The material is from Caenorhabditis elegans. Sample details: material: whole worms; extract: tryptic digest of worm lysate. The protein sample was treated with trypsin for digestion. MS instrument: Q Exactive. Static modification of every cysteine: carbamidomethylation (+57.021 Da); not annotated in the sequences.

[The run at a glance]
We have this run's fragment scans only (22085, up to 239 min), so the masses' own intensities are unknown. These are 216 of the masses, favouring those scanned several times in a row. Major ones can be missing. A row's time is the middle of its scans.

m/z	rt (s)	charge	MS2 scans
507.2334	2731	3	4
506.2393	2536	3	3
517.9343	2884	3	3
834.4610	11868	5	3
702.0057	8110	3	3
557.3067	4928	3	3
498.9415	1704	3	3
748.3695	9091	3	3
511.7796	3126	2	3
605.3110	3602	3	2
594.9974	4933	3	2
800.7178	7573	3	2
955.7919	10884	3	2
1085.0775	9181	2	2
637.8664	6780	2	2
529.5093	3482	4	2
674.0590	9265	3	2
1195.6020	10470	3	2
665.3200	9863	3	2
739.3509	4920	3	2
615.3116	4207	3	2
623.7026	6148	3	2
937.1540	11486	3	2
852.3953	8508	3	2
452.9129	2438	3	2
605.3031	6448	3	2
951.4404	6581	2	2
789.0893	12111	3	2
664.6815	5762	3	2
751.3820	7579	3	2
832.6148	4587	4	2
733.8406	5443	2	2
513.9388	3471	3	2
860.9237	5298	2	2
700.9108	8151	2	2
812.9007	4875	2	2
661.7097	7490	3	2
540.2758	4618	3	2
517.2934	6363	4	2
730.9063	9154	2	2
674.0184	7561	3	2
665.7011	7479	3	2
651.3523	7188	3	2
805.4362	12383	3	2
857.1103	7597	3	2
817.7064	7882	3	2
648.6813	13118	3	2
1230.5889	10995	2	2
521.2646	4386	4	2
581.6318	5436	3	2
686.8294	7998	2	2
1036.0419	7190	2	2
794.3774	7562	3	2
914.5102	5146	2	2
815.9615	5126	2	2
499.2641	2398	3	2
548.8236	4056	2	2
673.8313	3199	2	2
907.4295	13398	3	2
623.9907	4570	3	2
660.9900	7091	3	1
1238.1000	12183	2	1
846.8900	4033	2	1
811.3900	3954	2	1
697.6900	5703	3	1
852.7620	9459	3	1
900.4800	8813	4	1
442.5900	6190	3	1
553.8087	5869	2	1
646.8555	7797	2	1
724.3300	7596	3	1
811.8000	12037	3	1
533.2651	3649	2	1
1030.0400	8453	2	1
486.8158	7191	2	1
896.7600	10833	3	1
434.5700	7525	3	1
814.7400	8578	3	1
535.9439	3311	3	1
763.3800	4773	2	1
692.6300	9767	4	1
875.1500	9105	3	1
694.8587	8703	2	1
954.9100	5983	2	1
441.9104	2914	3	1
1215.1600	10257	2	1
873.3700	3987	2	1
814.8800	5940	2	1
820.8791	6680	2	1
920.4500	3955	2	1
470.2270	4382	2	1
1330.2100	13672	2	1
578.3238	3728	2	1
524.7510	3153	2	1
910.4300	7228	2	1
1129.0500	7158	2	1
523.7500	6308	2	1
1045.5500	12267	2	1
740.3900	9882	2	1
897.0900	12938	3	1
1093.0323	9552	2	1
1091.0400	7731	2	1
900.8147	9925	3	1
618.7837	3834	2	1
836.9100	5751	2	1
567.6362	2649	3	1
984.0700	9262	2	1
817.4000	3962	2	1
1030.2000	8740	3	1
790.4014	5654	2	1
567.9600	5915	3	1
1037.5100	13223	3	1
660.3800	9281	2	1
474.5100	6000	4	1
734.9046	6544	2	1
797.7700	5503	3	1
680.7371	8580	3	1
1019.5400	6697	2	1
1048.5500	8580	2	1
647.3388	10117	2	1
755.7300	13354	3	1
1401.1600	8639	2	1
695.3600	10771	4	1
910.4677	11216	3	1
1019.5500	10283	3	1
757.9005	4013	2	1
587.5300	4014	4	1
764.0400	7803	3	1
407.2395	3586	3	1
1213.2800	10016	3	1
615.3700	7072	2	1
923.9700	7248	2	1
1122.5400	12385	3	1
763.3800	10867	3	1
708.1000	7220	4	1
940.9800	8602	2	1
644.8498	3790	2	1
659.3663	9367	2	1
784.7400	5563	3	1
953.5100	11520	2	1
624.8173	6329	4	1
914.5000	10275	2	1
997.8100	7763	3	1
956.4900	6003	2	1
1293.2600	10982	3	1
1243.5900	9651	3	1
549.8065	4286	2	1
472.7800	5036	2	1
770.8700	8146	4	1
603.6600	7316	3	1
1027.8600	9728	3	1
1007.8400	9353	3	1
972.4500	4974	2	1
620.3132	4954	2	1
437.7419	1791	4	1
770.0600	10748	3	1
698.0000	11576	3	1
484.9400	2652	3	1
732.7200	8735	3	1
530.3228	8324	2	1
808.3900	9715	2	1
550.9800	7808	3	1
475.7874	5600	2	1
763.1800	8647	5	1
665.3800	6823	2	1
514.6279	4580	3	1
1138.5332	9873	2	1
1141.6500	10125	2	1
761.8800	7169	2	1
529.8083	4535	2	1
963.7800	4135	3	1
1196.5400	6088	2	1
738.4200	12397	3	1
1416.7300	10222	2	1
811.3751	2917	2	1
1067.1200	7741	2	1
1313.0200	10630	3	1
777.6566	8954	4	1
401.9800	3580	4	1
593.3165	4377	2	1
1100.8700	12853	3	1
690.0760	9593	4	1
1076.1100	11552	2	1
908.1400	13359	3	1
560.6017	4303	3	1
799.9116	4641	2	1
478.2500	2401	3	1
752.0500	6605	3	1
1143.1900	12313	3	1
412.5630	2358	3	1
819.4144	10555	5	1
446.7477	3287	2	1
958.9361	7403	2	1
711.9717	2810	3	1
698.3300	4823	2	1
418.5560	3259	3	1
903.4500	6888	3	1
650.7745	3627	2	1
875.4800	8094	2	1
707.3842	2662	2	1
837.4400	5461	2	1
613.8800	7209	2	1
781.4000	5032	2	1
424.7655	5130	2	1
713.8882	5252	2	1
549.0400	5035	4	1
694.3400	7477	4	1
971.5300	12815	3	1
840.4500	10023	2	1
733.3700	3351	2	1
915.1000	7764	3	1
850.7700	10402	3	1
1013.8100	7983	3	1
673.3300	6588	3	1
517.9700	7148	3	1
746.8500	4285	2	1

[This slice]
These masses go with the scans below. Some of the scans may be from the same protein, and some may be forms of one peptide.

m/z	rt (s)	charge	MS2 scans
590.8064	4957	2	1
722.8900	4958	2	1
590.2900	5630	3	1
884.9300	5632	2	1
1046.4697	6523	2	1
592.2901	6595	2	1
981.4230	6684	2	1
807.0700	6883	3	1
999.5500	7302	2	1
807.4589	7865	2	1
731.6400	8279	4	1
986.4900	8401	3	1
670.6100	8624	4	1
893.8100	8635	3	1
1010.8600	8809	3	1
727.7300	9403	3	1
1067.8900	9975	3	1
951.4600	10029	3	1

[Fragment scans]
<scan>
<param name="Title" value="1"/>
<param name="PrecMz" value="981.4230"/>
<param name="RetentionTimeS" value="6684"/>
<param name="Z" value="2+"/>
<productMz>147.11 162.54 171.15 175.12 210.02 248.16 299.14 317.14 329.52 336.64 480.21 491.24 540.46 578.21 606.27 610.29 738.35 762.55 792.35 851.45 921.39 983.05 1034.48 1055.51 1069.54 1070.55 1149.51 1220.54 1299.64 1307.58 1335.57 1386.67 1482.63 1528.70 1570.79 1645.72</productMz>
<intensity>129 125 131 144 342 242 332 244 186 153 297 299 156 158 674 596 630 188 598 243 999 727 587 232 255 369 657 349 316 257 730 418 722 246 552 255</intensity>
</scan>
Peak annotations: 147.11 is y1 +K | 248.16 is y2 +T | 491.24 is y4 +NE | 606.27 is y5 +D | 792.35 is y6 +W | 921.39 is y7 +E | 1034.48 is y8 +I | 1149.51 is y9 +D | 1220.54 is y10 +A | 1335.57 is y11 +D | 1482.63 is y12 +F | 317.14 is b3 +TSQ | 480.21 is b4 +Y | 299.14 is b3-H2O
Top candidate: TSQYFDADIEWDNETK - 99%
Source protein: acylaminoacyl-peptidase (dpf-5, Q9TYX1)

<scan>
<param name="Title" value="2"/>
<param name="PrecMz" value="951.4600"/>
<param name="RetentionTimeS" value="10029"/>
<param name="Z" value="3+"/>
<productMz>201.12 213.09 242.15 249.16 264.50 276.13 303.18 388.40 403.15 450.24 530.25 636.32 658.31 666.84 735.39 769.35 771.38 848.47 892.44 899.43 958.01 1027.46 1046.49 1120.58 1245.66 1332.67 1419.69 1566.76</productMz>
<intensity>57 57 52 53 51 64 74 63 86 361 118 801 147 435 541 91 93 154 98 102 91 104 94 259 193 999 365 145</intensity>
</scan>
Peak annotations: 303.18 is y2 +QR | 450.24 is y3 +F | 636.32 is y4 +W | 735.39 is y5 +V | 848.47 is y6 +L | 1120.58 is y9 +GNT | 1332.67 is y11 +PD | 666.84 is y11(2+) | 1419.69 is y12 +S | 1566.76 is y13 +F | 201.12 is b2 +IS | 658.31 is y11-NH3(2+) | 1027.46 is b10-H2O | 213.09 is PD internal | 242.15 is LQ internal | 276.13 is QF internal | 403.15 is SEGE internal
Top candidate: ISEGEISAEELQFSPDGNTLVWFQR - 90%
Source protein: acylaminoacyl-peptidase (dpf-5, Q9TYX1)

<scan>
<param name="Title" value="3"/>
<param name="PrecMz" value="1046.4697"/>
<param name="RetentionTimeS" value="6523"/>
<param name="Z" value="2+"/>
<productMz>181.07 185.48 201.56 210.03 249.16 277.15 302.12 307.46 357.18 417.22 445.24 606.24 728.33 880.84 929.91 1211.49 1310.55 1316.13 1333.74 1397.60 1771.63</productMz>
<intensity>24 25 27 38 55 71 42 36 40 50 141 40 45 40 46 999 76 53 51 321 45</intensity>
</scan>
Peak annotations: 417.22 is y3 +NQR | 1211.49 is y9 | 606.24 is y9(2+) | 1310.55 is y10 +V | 1397.60 is y11 +S | 277.15 is b2 +YL | 249.16 is a2
Top candidate: YLMTSVSVPMCNYENQR - 90%
Source protein: acylaminoacyl-peptidase (dpf-5, Q9TYX1)

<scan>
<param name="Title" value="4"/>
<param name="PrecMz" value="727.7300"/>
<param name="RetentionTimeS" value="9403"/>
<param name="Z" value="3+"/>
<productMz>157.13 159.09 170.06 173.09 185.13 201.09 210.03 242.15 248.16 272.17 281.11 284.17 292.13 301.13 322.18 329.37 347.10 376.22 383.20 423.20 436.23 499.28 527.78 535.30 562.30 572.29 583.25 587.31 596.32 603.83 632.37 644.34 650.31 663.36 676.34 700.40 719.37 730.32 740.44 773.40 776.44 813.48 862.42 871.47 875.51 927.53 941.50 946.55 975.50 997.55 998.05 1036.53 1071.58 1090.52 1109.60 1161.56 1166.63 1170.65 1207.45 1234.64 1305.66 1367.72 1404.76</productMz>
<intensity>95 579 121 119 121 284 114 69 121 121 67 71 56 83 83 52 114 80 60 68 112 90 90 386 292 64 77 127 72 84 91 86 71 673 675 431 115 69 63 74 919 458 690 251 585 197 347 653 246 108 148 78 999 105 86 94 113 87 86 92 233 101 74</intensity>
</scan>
Peak annotations: 322.18 is y2 +FR | 436.23 is y3 +N | 535.30 is y4 +V | 663.36 is y5 +Q | 776.44 is y6 +L | 875.51 is y7 +V | 946.55 is y8 +A | 1109.60 is y9 +Y | 1166.63 is y10 +G | 1367.72 is y12 +NS | 587.31 is b5 | 700.40 is b6 +L | 813.48 is b7 +L | 927.53 is b8 +N | 1071.58 is b10 +SG | 1234.64 is b11 +Y | 1305.66 is b12 +A | 1404.76 is b13 +V | 997.55 is b9-NH3 | 499.28 is b9-NH3(2+) | 527.78 is b10-NH3(2+) | 644.34 is b12-H2O(2+) | 242.15 is LQ internal | 292.13 is GYA internal
Top candidate: RDLTTLLNSGYAVLQVNFR via the M+1 peak - 99%
Source protein: acylaminoacyl-peptidase (dpf-5, Q9TYX1)

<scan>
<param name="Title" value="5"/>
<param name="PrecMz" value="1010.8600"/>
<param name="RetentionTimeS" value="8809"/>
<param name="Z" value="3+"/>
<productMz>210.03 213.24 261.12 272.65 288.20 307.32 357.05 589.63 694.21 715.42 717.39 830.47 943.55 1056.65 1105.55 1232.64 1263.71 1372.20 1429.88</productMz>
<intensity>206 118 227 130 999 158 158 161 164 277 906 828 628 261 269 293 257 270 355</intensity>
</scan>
Peak annotations: 288.20 is y2 +LR | 717.39 is y6 | 830.47 is y7 +I | 943.55 is y8 +L | 1056.65 is y9 +L | 715.42 is y12(2+) +PYL | 261.12 is PY internal
Top candidate: MFNSSPIAHVENATTPYLLLIGEKDLR via the M+1 peak - 25% or MFNSSPIAHVEN[+0.9840]ATTPYLLLIGEKDLR - 20% or MFN[+0.9840]SSPIAHVENATTPYLLLIGEKDLR - 15% or something unlisted - 40%
Source protein: acylaminoacyl-peptidase (dpf-5, Q9TYX1), if the peptide is right

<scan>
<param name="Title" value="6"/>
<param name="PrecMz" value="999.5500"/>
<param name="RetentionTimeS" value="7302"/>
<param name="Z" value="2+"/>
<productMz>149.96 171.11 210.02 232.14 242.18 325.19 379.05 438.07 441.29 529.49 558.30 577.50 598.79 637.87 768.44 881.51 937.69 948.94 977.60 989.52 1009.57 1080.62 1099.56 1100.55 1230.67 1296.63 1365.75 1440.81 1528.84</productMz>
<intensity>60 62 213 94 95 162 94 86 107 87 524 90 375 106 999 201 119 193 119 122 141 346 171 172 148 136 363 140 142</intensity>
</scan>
Peak annotations: 232.14 is y2 +GR | 558.30 is y5 +PTQ | 768.44 is y7 +PI | 881.51 is y8 +I | 1009.57 is y9 +Q | 1080.62 is y10 +A | 1365.75 is y13 +GDL | 242.18 is b2 +LK | 989.52 is b9 | 1230.67 is b11 +QI | 1440.81 is b13 +PI | 1100.55 is b10-NH3
Top candidate: LKDLYGDLAQIPIPTQGR - 90%
Source protein: acylaminoacyl-peptidase (dpf-5, Q9TYX1)

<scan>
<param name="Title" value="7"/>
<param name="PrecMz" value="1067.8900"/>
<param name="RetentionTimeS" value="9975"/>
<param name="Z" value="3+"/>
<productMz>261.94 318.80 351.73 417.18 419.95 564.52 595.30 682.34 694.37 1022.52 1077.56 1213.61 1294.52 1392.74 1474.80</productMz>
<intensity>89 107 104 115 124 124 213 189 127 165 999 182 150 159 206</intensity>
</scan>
Peak annotations: 595.30 is y5 | 682.34 is y6 +S | 1077.56 is y10 | 694.37 is b6-NH3
Top candidate: QPVICIVDISSGNVTALDQIPANISPSYTK via the M+1 peak - 50% or QPVICIVDISSGN[+0.9840]VTALDQIPANISPSYTK - 5% or something unlisted - 45%
Source protein: acylaminoacyl-peptidase (dpf-5, Q9TYX1), if the peptide is right

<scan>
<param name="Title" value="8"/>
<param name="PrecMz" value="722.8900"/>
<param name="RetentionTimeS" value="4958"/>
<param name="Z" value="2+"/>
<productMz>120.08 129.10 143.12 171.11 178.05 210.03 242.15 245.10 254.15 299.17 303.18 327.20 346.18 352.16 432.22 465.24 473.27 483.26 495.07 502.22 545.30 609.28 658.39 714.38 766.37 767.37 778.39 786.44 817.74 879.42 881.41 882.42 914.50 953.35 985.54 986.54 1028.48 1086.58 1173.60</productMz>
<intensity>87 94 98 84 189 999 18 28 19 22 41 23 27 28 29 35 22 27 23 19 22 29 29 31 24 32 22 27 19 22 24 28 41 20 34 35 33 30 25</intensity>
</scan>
Peak annotations: 303.18 is y2 +QR | 432.22 is y3 +E | 545.30 is y4 +L | 658.39 is y5 +L | 786.44 is y6 +Q | 914.50 is y7 +Q | 985.54 is y8 +A | 1086.58 is y9 +T | 1173.60 is y10 +S | 171.11 is b2 +IG | 254.15 is b3-H2O | 143.12 is a2 | 714.38 is precursor-NH3(2+) | 986.54 is y8 iso1
Top candidate: IGTSTAQQLLEQR - 99%
Source protein: Soluble NSF attachment protein 29 (snap-29, P83351)

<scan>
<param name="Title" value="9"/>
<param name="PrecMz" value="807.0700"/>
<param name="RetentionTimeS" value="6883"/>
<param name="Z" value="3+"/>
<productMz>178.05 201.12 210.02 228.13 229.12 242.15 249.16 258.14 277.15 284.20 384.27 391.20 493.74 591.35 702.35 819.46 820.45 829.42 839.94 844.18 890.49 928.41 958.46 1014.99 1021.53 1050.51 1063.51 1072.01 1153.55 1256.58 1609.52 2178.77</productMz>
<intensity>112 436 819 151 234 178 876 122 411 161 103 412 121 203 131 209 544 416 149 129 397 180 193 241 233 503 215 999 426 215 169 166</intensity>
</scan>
Peak annotations: 591.35 is y5 | 819.46 is y7 +DL | 890.49 is y8 +A | 1050.51 is y9 +C | 829.42 is y14(2+) | 1014.99 is y17(2+) +LEE | 1072.01 is y18(2+) +N | 1153.55 is y19(2+) +Y | 277.15 is b2 +IY | 391.20 is b3 +N | 1256.58 is b10 | 958.46 is b16(2+) | 702.35 is y12-H2O(2+) | 1063.51 is y18-NH3(2+) | 249.16 is a2 | 201.12 is LS internal | 228.13 is NL internal | 229.12 is VE internal
Top candidate: IYNLEEHVEELCADLSTQKK - 99%
Source protein: acylaminoacyl-peptidase (dpf-5, Q9TYX1)

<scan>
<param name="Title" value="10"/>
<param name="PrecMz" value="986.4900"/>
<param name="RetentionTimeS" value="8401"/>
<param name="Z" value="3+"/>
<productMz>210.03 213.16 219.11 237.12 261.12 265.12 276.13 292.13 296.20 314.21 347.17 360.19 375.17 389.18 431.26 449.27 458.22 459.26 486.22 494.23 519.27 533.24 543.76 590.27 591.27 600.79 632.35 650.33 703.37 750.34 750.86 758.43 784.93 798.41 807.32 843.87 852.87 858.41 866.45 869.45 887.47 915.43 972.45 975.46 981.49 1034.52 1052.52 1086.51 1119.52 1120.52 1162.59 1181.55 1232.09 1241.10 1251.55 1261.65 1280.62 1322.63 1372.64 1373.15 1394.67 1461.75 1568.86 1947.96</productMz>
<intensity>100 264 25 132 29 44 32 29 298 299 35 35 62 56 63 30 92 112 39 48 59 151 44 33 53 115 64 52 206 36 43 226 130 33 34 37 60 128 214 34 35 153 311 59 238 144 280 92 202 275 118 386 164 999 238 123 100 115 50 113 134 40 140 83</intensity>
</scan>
Peak annotations: 519.27 is y4 | 632.35 is y5 +I | 866.45 is y7 +YA | 981.49 is y8 +D | 1052.52 is y9 +A | 1181.55 is y10 +E | 1280.62 is y11 +V | 1394.67 is y12 +N | 1947.96 is y17 | 1241.10 is y22(2+) | 1322.63 is y23(2+) +Y | 1373.15 is y24(2+) +T | 213.16 is b2 +VL | 314.21 is b3 +T | 1034.52 is y9-H2O | 1232.09 is y22-H2O(2+) | 296.20 is b3-H2O | 459.26 is b4-H2O | 1119.52 is b20-NH3(2+) | 237.12 is TY-CO internal | 261.12 is YP internal | 265.12 is TY internal
Top candidate: VLTYPPSN[+0.9840]HPLDEVNVEADYAINMVR - 90%
Source protein: acylaminoacyl-peptidase (dpf-5, Q9TYX1)

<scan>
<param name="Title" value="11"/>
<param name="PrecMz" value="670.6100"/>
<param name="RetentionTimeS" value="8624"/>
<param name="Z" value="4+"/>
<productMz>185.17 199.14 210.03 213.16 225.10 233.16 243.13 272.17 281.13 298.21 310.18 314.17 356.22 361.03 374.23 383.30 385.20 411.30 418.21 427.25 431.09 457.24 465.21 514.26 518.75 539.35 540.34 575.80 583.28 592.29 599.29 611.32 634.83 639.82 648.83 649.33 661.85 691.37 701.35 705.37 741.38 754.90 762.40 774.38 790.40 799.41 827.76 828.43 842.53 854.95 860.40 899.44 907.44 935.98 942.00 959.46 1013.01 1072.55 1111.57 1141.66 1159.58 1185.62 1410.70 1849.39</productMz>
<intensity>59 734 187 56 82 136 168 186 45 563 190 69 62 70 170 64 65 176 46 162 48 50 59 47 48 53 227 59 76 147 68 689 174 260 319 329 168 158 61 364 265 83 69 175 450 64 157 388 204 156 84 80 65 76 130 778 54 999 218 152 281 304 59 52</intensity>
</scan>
Peak annotations: 310.18 is y2 +YK | 457.24 is y3 +F | 514.26 is y4 +G | 611.32 is y5 +P | 774.38 is y6 +Y | 959.46 is y8 +GQ | 1072.55 is y9 +I | 1185.62 is y10 +L | 661.85 is y11(2+) +H | 705.37 is y12(2+) +S | 754.90 is y13(2+) +V | 942.00 is y17(2+) | 827.76 is y23(3+) | 199.14 is b2 +VV | 185.17 is VL-CO internal | 213.16 is VL internal | 225.10 is SH internal | 465.21 is YPGF internal
Top candidate: VVLFGGSHGGFLVSHLIGQYPGFYK - 99%
Source protein: acylaminoacyl-peptidase (dpf-5, Q9TYX1)

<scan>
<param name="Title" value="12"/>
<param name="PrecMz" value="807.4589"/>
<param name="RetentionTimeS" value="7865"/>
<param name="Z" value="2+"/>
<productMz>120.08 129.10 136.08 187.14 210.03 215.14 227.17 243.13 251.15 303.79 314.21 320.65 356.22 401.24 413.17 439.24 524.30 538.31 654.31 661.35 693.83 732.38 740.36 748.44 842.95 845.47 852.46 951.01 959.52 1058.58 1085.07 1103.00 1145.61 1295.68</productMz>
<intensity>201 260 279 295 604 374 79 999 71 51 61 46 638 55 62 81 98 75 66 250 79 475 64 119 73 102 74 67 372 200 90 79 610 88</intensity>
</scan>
Peak annotations: 661.35 is y6 | 732.38 is y7 +A | 845.47 is y8 +I | 959.52 is y9 +N | 1058.58 is y10 +V | 1145.61 is y11 +S | 243.13 is b2 +LE | 356.22 is b3 +L | 129.10 is y1-H2O | 215.14 is a2 | 227.17 is LL internal | 314.21 is LLS internal
Top candidate: LELLSVNIATGNIEK - 99%
Source protein: acylaminoacyl-peptidase (dpf-5, Q9TYX1)

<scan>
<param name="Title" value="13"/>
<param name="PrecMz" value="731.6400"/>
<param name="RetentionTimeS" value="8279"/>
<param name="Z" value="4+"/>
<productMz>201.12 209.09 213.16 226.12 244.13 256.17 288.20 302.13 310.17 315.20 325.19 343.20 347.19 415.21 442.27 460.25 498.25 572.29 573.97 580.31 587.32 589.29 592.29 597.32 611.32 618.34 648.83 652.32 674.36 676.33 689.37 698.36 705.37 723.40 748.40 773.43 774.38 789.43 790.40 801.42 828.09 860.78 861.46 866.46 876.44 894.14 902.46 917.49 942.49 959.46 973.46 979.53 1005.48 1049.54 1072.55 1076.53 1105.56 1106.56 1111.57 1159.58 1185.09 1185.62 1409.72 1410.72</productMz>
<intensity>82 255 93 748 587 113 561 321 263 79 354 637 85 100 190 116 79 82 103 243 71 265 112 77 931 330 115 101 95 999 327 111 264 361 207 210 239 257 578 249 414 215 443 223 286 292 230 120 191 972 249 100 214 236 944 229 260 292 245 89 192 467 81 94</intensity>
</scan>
Peak annotations: 310.17 is y2 +YK | 611.32 is y5 +PGF | 774.38 is y6 +Y | 959.46 is y8 +GQ | 1072.55 is y9 +I | 1185.62 is y10 +L | 1409.72 is y12 +SH | 705.37 is y12(2+) | 860.78 is y24(3+) | 244.13 is b2 +DK | 343.20 is b3 +V | 442.27 is b4 +V | 226.12 is b2-H2O | 325.19 is b3-H2O | 917.49 is b18-NH3(2+) | 315.20 is a3 | 213.16 is VL internal | 1410.72 is y12 iso1
Top candidate: DKVVLFGGSHGGFLVSHLIGQYPGFYK via the M+1 peak - 90%
Source protein: acylaminoacyl-peptidase (dpf-5, Q9TYX1)

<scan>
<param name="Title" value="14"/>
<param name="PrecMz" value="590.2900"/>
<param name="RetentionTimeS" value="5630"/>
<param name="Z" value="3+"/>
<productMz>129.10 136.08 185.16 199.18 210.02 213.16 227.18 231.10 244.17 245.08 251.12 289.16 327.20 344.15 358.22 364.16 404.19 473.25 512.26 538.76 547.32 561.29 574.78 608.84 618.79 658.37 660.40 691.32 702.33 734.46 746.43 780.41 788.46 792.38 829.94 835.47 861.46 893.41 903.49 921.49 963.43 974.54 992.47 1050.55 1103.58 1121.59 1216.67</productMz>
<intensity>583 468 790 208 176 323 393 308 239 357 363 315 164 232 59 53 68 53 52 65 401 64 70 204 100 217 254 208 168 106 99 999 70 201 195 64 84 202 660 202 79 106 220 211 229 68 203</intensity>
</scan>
Peak annotations: 289.16 is y2 +NR | 404.19 is y3 +D | 691.32 is y5 +TW | 792.38 is y6 +T | 893.41 is y7 +T | 992.47 is y8 +V
Top candidate: SGDEFIKVTTTWDNR - 90%
Source protein: acylaminoacyl-peptidase (dpf-5, Q9TYX1)

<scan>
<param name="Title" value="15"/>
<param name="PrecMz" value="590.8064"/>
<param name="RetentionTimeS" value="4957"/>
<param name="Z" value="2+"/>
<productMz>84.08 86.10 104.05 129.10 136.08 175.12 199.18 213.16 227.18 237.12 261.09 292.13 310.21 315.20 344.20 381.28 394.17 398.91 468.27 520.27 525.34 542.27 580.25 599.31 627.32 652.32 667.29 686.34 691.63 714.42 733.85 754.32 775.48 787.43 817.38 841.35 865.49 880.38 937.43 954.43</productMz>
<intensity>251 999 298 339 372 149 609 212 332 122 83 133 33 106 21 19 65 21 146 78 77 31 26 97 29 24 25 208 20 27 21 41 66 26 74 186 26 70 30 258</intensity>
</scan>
Peak annotations: 394.17 is y3 +CSK | 580.25 is y4 +W | 667.29 is y5 +S | 754.32 is y6 +S | 841.35 is y7 +S | 954.43 is y8 +L | 227.18 is b2 +LI | 787.43 is b7 | 129.10 is y1-H2O | 199.18 is a2 | 84.08 is imm(K-NH3) | 86.10 is imm(L/I)
Top candidate: LILSSSWCSK - 99%
Source protein: acylaminoacyl-peptidase (dpf-5, Q9TYX1)
Looks chimeric with: KYDLMNDAMSMGVHR [z=3] - 175.12 is y1 | 468.27 is y4 | 520.27 is b4 | 599.31 is y5 | 686.34 is y6 | 817.38 is y7

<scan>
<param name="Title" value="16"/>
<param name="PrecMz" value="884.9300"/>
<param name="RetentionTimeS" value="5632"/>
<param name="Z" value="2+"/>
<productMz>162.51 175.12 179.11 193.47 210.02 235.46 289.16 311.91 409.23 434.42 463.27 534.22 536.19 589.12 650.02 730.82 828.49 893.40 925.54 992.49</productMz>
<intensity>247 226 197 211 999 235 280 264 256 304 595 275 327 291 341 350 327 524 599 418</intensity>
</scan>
Peak annotations: 175.12 is y1 +R | 289.16 is y2 +N | 893.40 is y7 | 536.19 is b5
Top candidate: SGDEFIKVTTTWDNR - 90%
Source protein: acylaminoacyl-peptidase (dpf-5, Q9TYX1)

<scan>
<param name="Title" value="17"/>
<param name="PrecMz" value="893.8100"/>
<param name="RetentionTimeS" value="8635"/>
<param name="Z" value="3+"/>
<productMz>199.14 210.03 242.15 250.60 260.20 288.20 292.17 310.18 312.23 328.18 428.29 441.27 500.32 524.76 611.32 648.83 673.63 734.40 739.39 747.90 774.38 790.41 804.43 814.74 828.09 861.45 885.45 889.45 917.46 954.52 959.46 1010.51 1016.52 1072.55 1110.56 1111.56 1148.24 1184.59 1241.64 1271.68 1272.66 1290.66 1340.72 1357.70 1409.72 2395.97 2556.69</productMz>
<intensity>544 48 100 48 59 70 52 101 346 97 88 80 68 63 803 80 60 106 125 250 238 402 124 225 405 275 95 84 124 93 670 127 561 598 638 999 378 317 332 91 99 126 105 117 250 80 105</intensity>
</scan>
Same neutral mass as scan 11, at another charge and at about the same time. Shared peaks include that scan's b2, y2, y5, y6, y8 and y9.
Peak annotations: 310.18 is y2 +YK | 611.32 is y5 +PGF | 774.38 is y6 +Y | 959.46 is y8 +GQ | 1072.55 is y9 +I | 1409.72 is y12 +SHL | 1010.51 is y18(2+) | 1184.59 is y22(2+) | 1290.66 is y24(2+) +VL | 199.14 is b2 +VV | 312.23 is b3 +L | 1357.70 is b14 | 747.90 is b15(2+) +H | 804.43 is b16(2+) +L
Top candidate: VVLFGGSHGGFLVSHLIGQYPGFYK - 99%
Source protein: acylaminoacyl-peptidase (dpf-5, Q9TYX1)

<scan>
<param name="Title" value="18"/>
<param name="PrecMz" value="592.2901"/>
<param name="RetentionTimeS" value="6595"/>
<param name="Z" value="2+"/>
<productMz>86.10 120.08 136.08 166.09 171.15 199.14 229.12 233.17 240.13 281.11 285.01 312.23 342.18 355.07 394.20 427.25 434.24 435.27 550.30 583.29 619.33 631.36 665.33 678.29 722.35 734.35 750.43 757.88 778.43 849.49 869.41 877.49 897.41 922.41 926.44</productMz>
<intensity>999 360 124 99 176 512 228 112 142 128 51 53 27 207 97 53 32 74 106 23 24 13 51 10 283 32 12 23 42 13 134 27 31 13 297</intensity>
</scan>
Peak annotations: 435.27 is y3 +FIR | 550.30 is y4 +D | 665.33 is y5 +D | 722.35 is y6 +G | 869.41 is y7 +F | 926.44 is y8 +G | 240.13 is b3-H2O | 583.29 is precursor-H2O(2+) | 86.10 is imm(L/I) | 120.08 is imm(F)
Top candidate: GSLGFGDDFIR - 99%
Source protein: acylaminoacyl-peptidase (dpf-5, Q9TYX1)

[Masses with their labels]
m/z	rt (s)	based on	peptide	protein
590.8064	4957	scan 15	LILSSSWCSK	dpf-5
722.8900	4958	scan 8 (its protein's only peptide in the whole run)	IGTSTAQQLLEQR	snap-29 (rests on one peptide)
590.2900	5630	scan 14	SGDEFIKVTTTWDNR	dpf-5
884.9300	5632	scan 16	SGDEFIKVTTTWDNR	dpf-5
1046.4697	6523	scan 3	YLMTSVSVPMCNYENQR	dpf-5
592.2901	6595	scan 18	GSLGFGDDFIR	dpf-5
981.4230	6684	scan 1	TSQYFDADIEWDNETK	dpf-5
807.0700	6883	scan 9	IYNLEEHVEELCADLSTQKK	dpf-5
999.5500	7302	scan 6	LKDLYGDLAQIPIPTQGR	dpf-5
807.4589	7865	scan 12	LELLSVNIATGNIEK	dpf-5
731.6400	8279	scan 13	DKVVLFGGSHGGFLVSHLIGQYPGFYK via the M+1 peak	dpf-5
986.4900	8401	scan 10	VLTYPPSN[+0.9840]HPLDEVNVEADYAINMVR	dpf-5
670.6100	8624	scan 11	VVLFGGSHGGFLVSHLIGQYPGFYK	dpf-5
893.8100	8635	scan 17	VVLFGGSHGGFLVSHLIGQYPGFYK	dpf-5
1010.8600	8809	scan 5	MFNSSPIAHVENATTPYLLLIGEKDLR via the M+1 peak (only a guess)	dpf-5, if the peptide is right
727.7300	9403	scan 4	RDLTTLLNSGYAVLQVNFR via the M+1 peak	dpf-5
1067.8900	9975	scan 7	QPVICIVDISSGNVTALDQIPANISPSYTK via the M+1 peak (only a guess)	dpf-5, if the peptide is right
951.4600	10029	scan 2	ISEGEISAEELQFSPDGNTLVWFQR	dpf-5

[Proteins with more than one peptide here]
- Scans 1, 2, 3, 4, 6, 9, 10, 11, 12, 13, 14, 15, 16, 17 and 18: 13 peptides of acylaminoacyl-peptidase (dpf-5, Q9TYX1). These scans cover residues 20-37, 42-56, 83-99, 127-146, 180-195, 295-319, 384-408, 524-553, 584-610 and 704-729 of its 737 residues. Scans 5 and 7 may belong here too.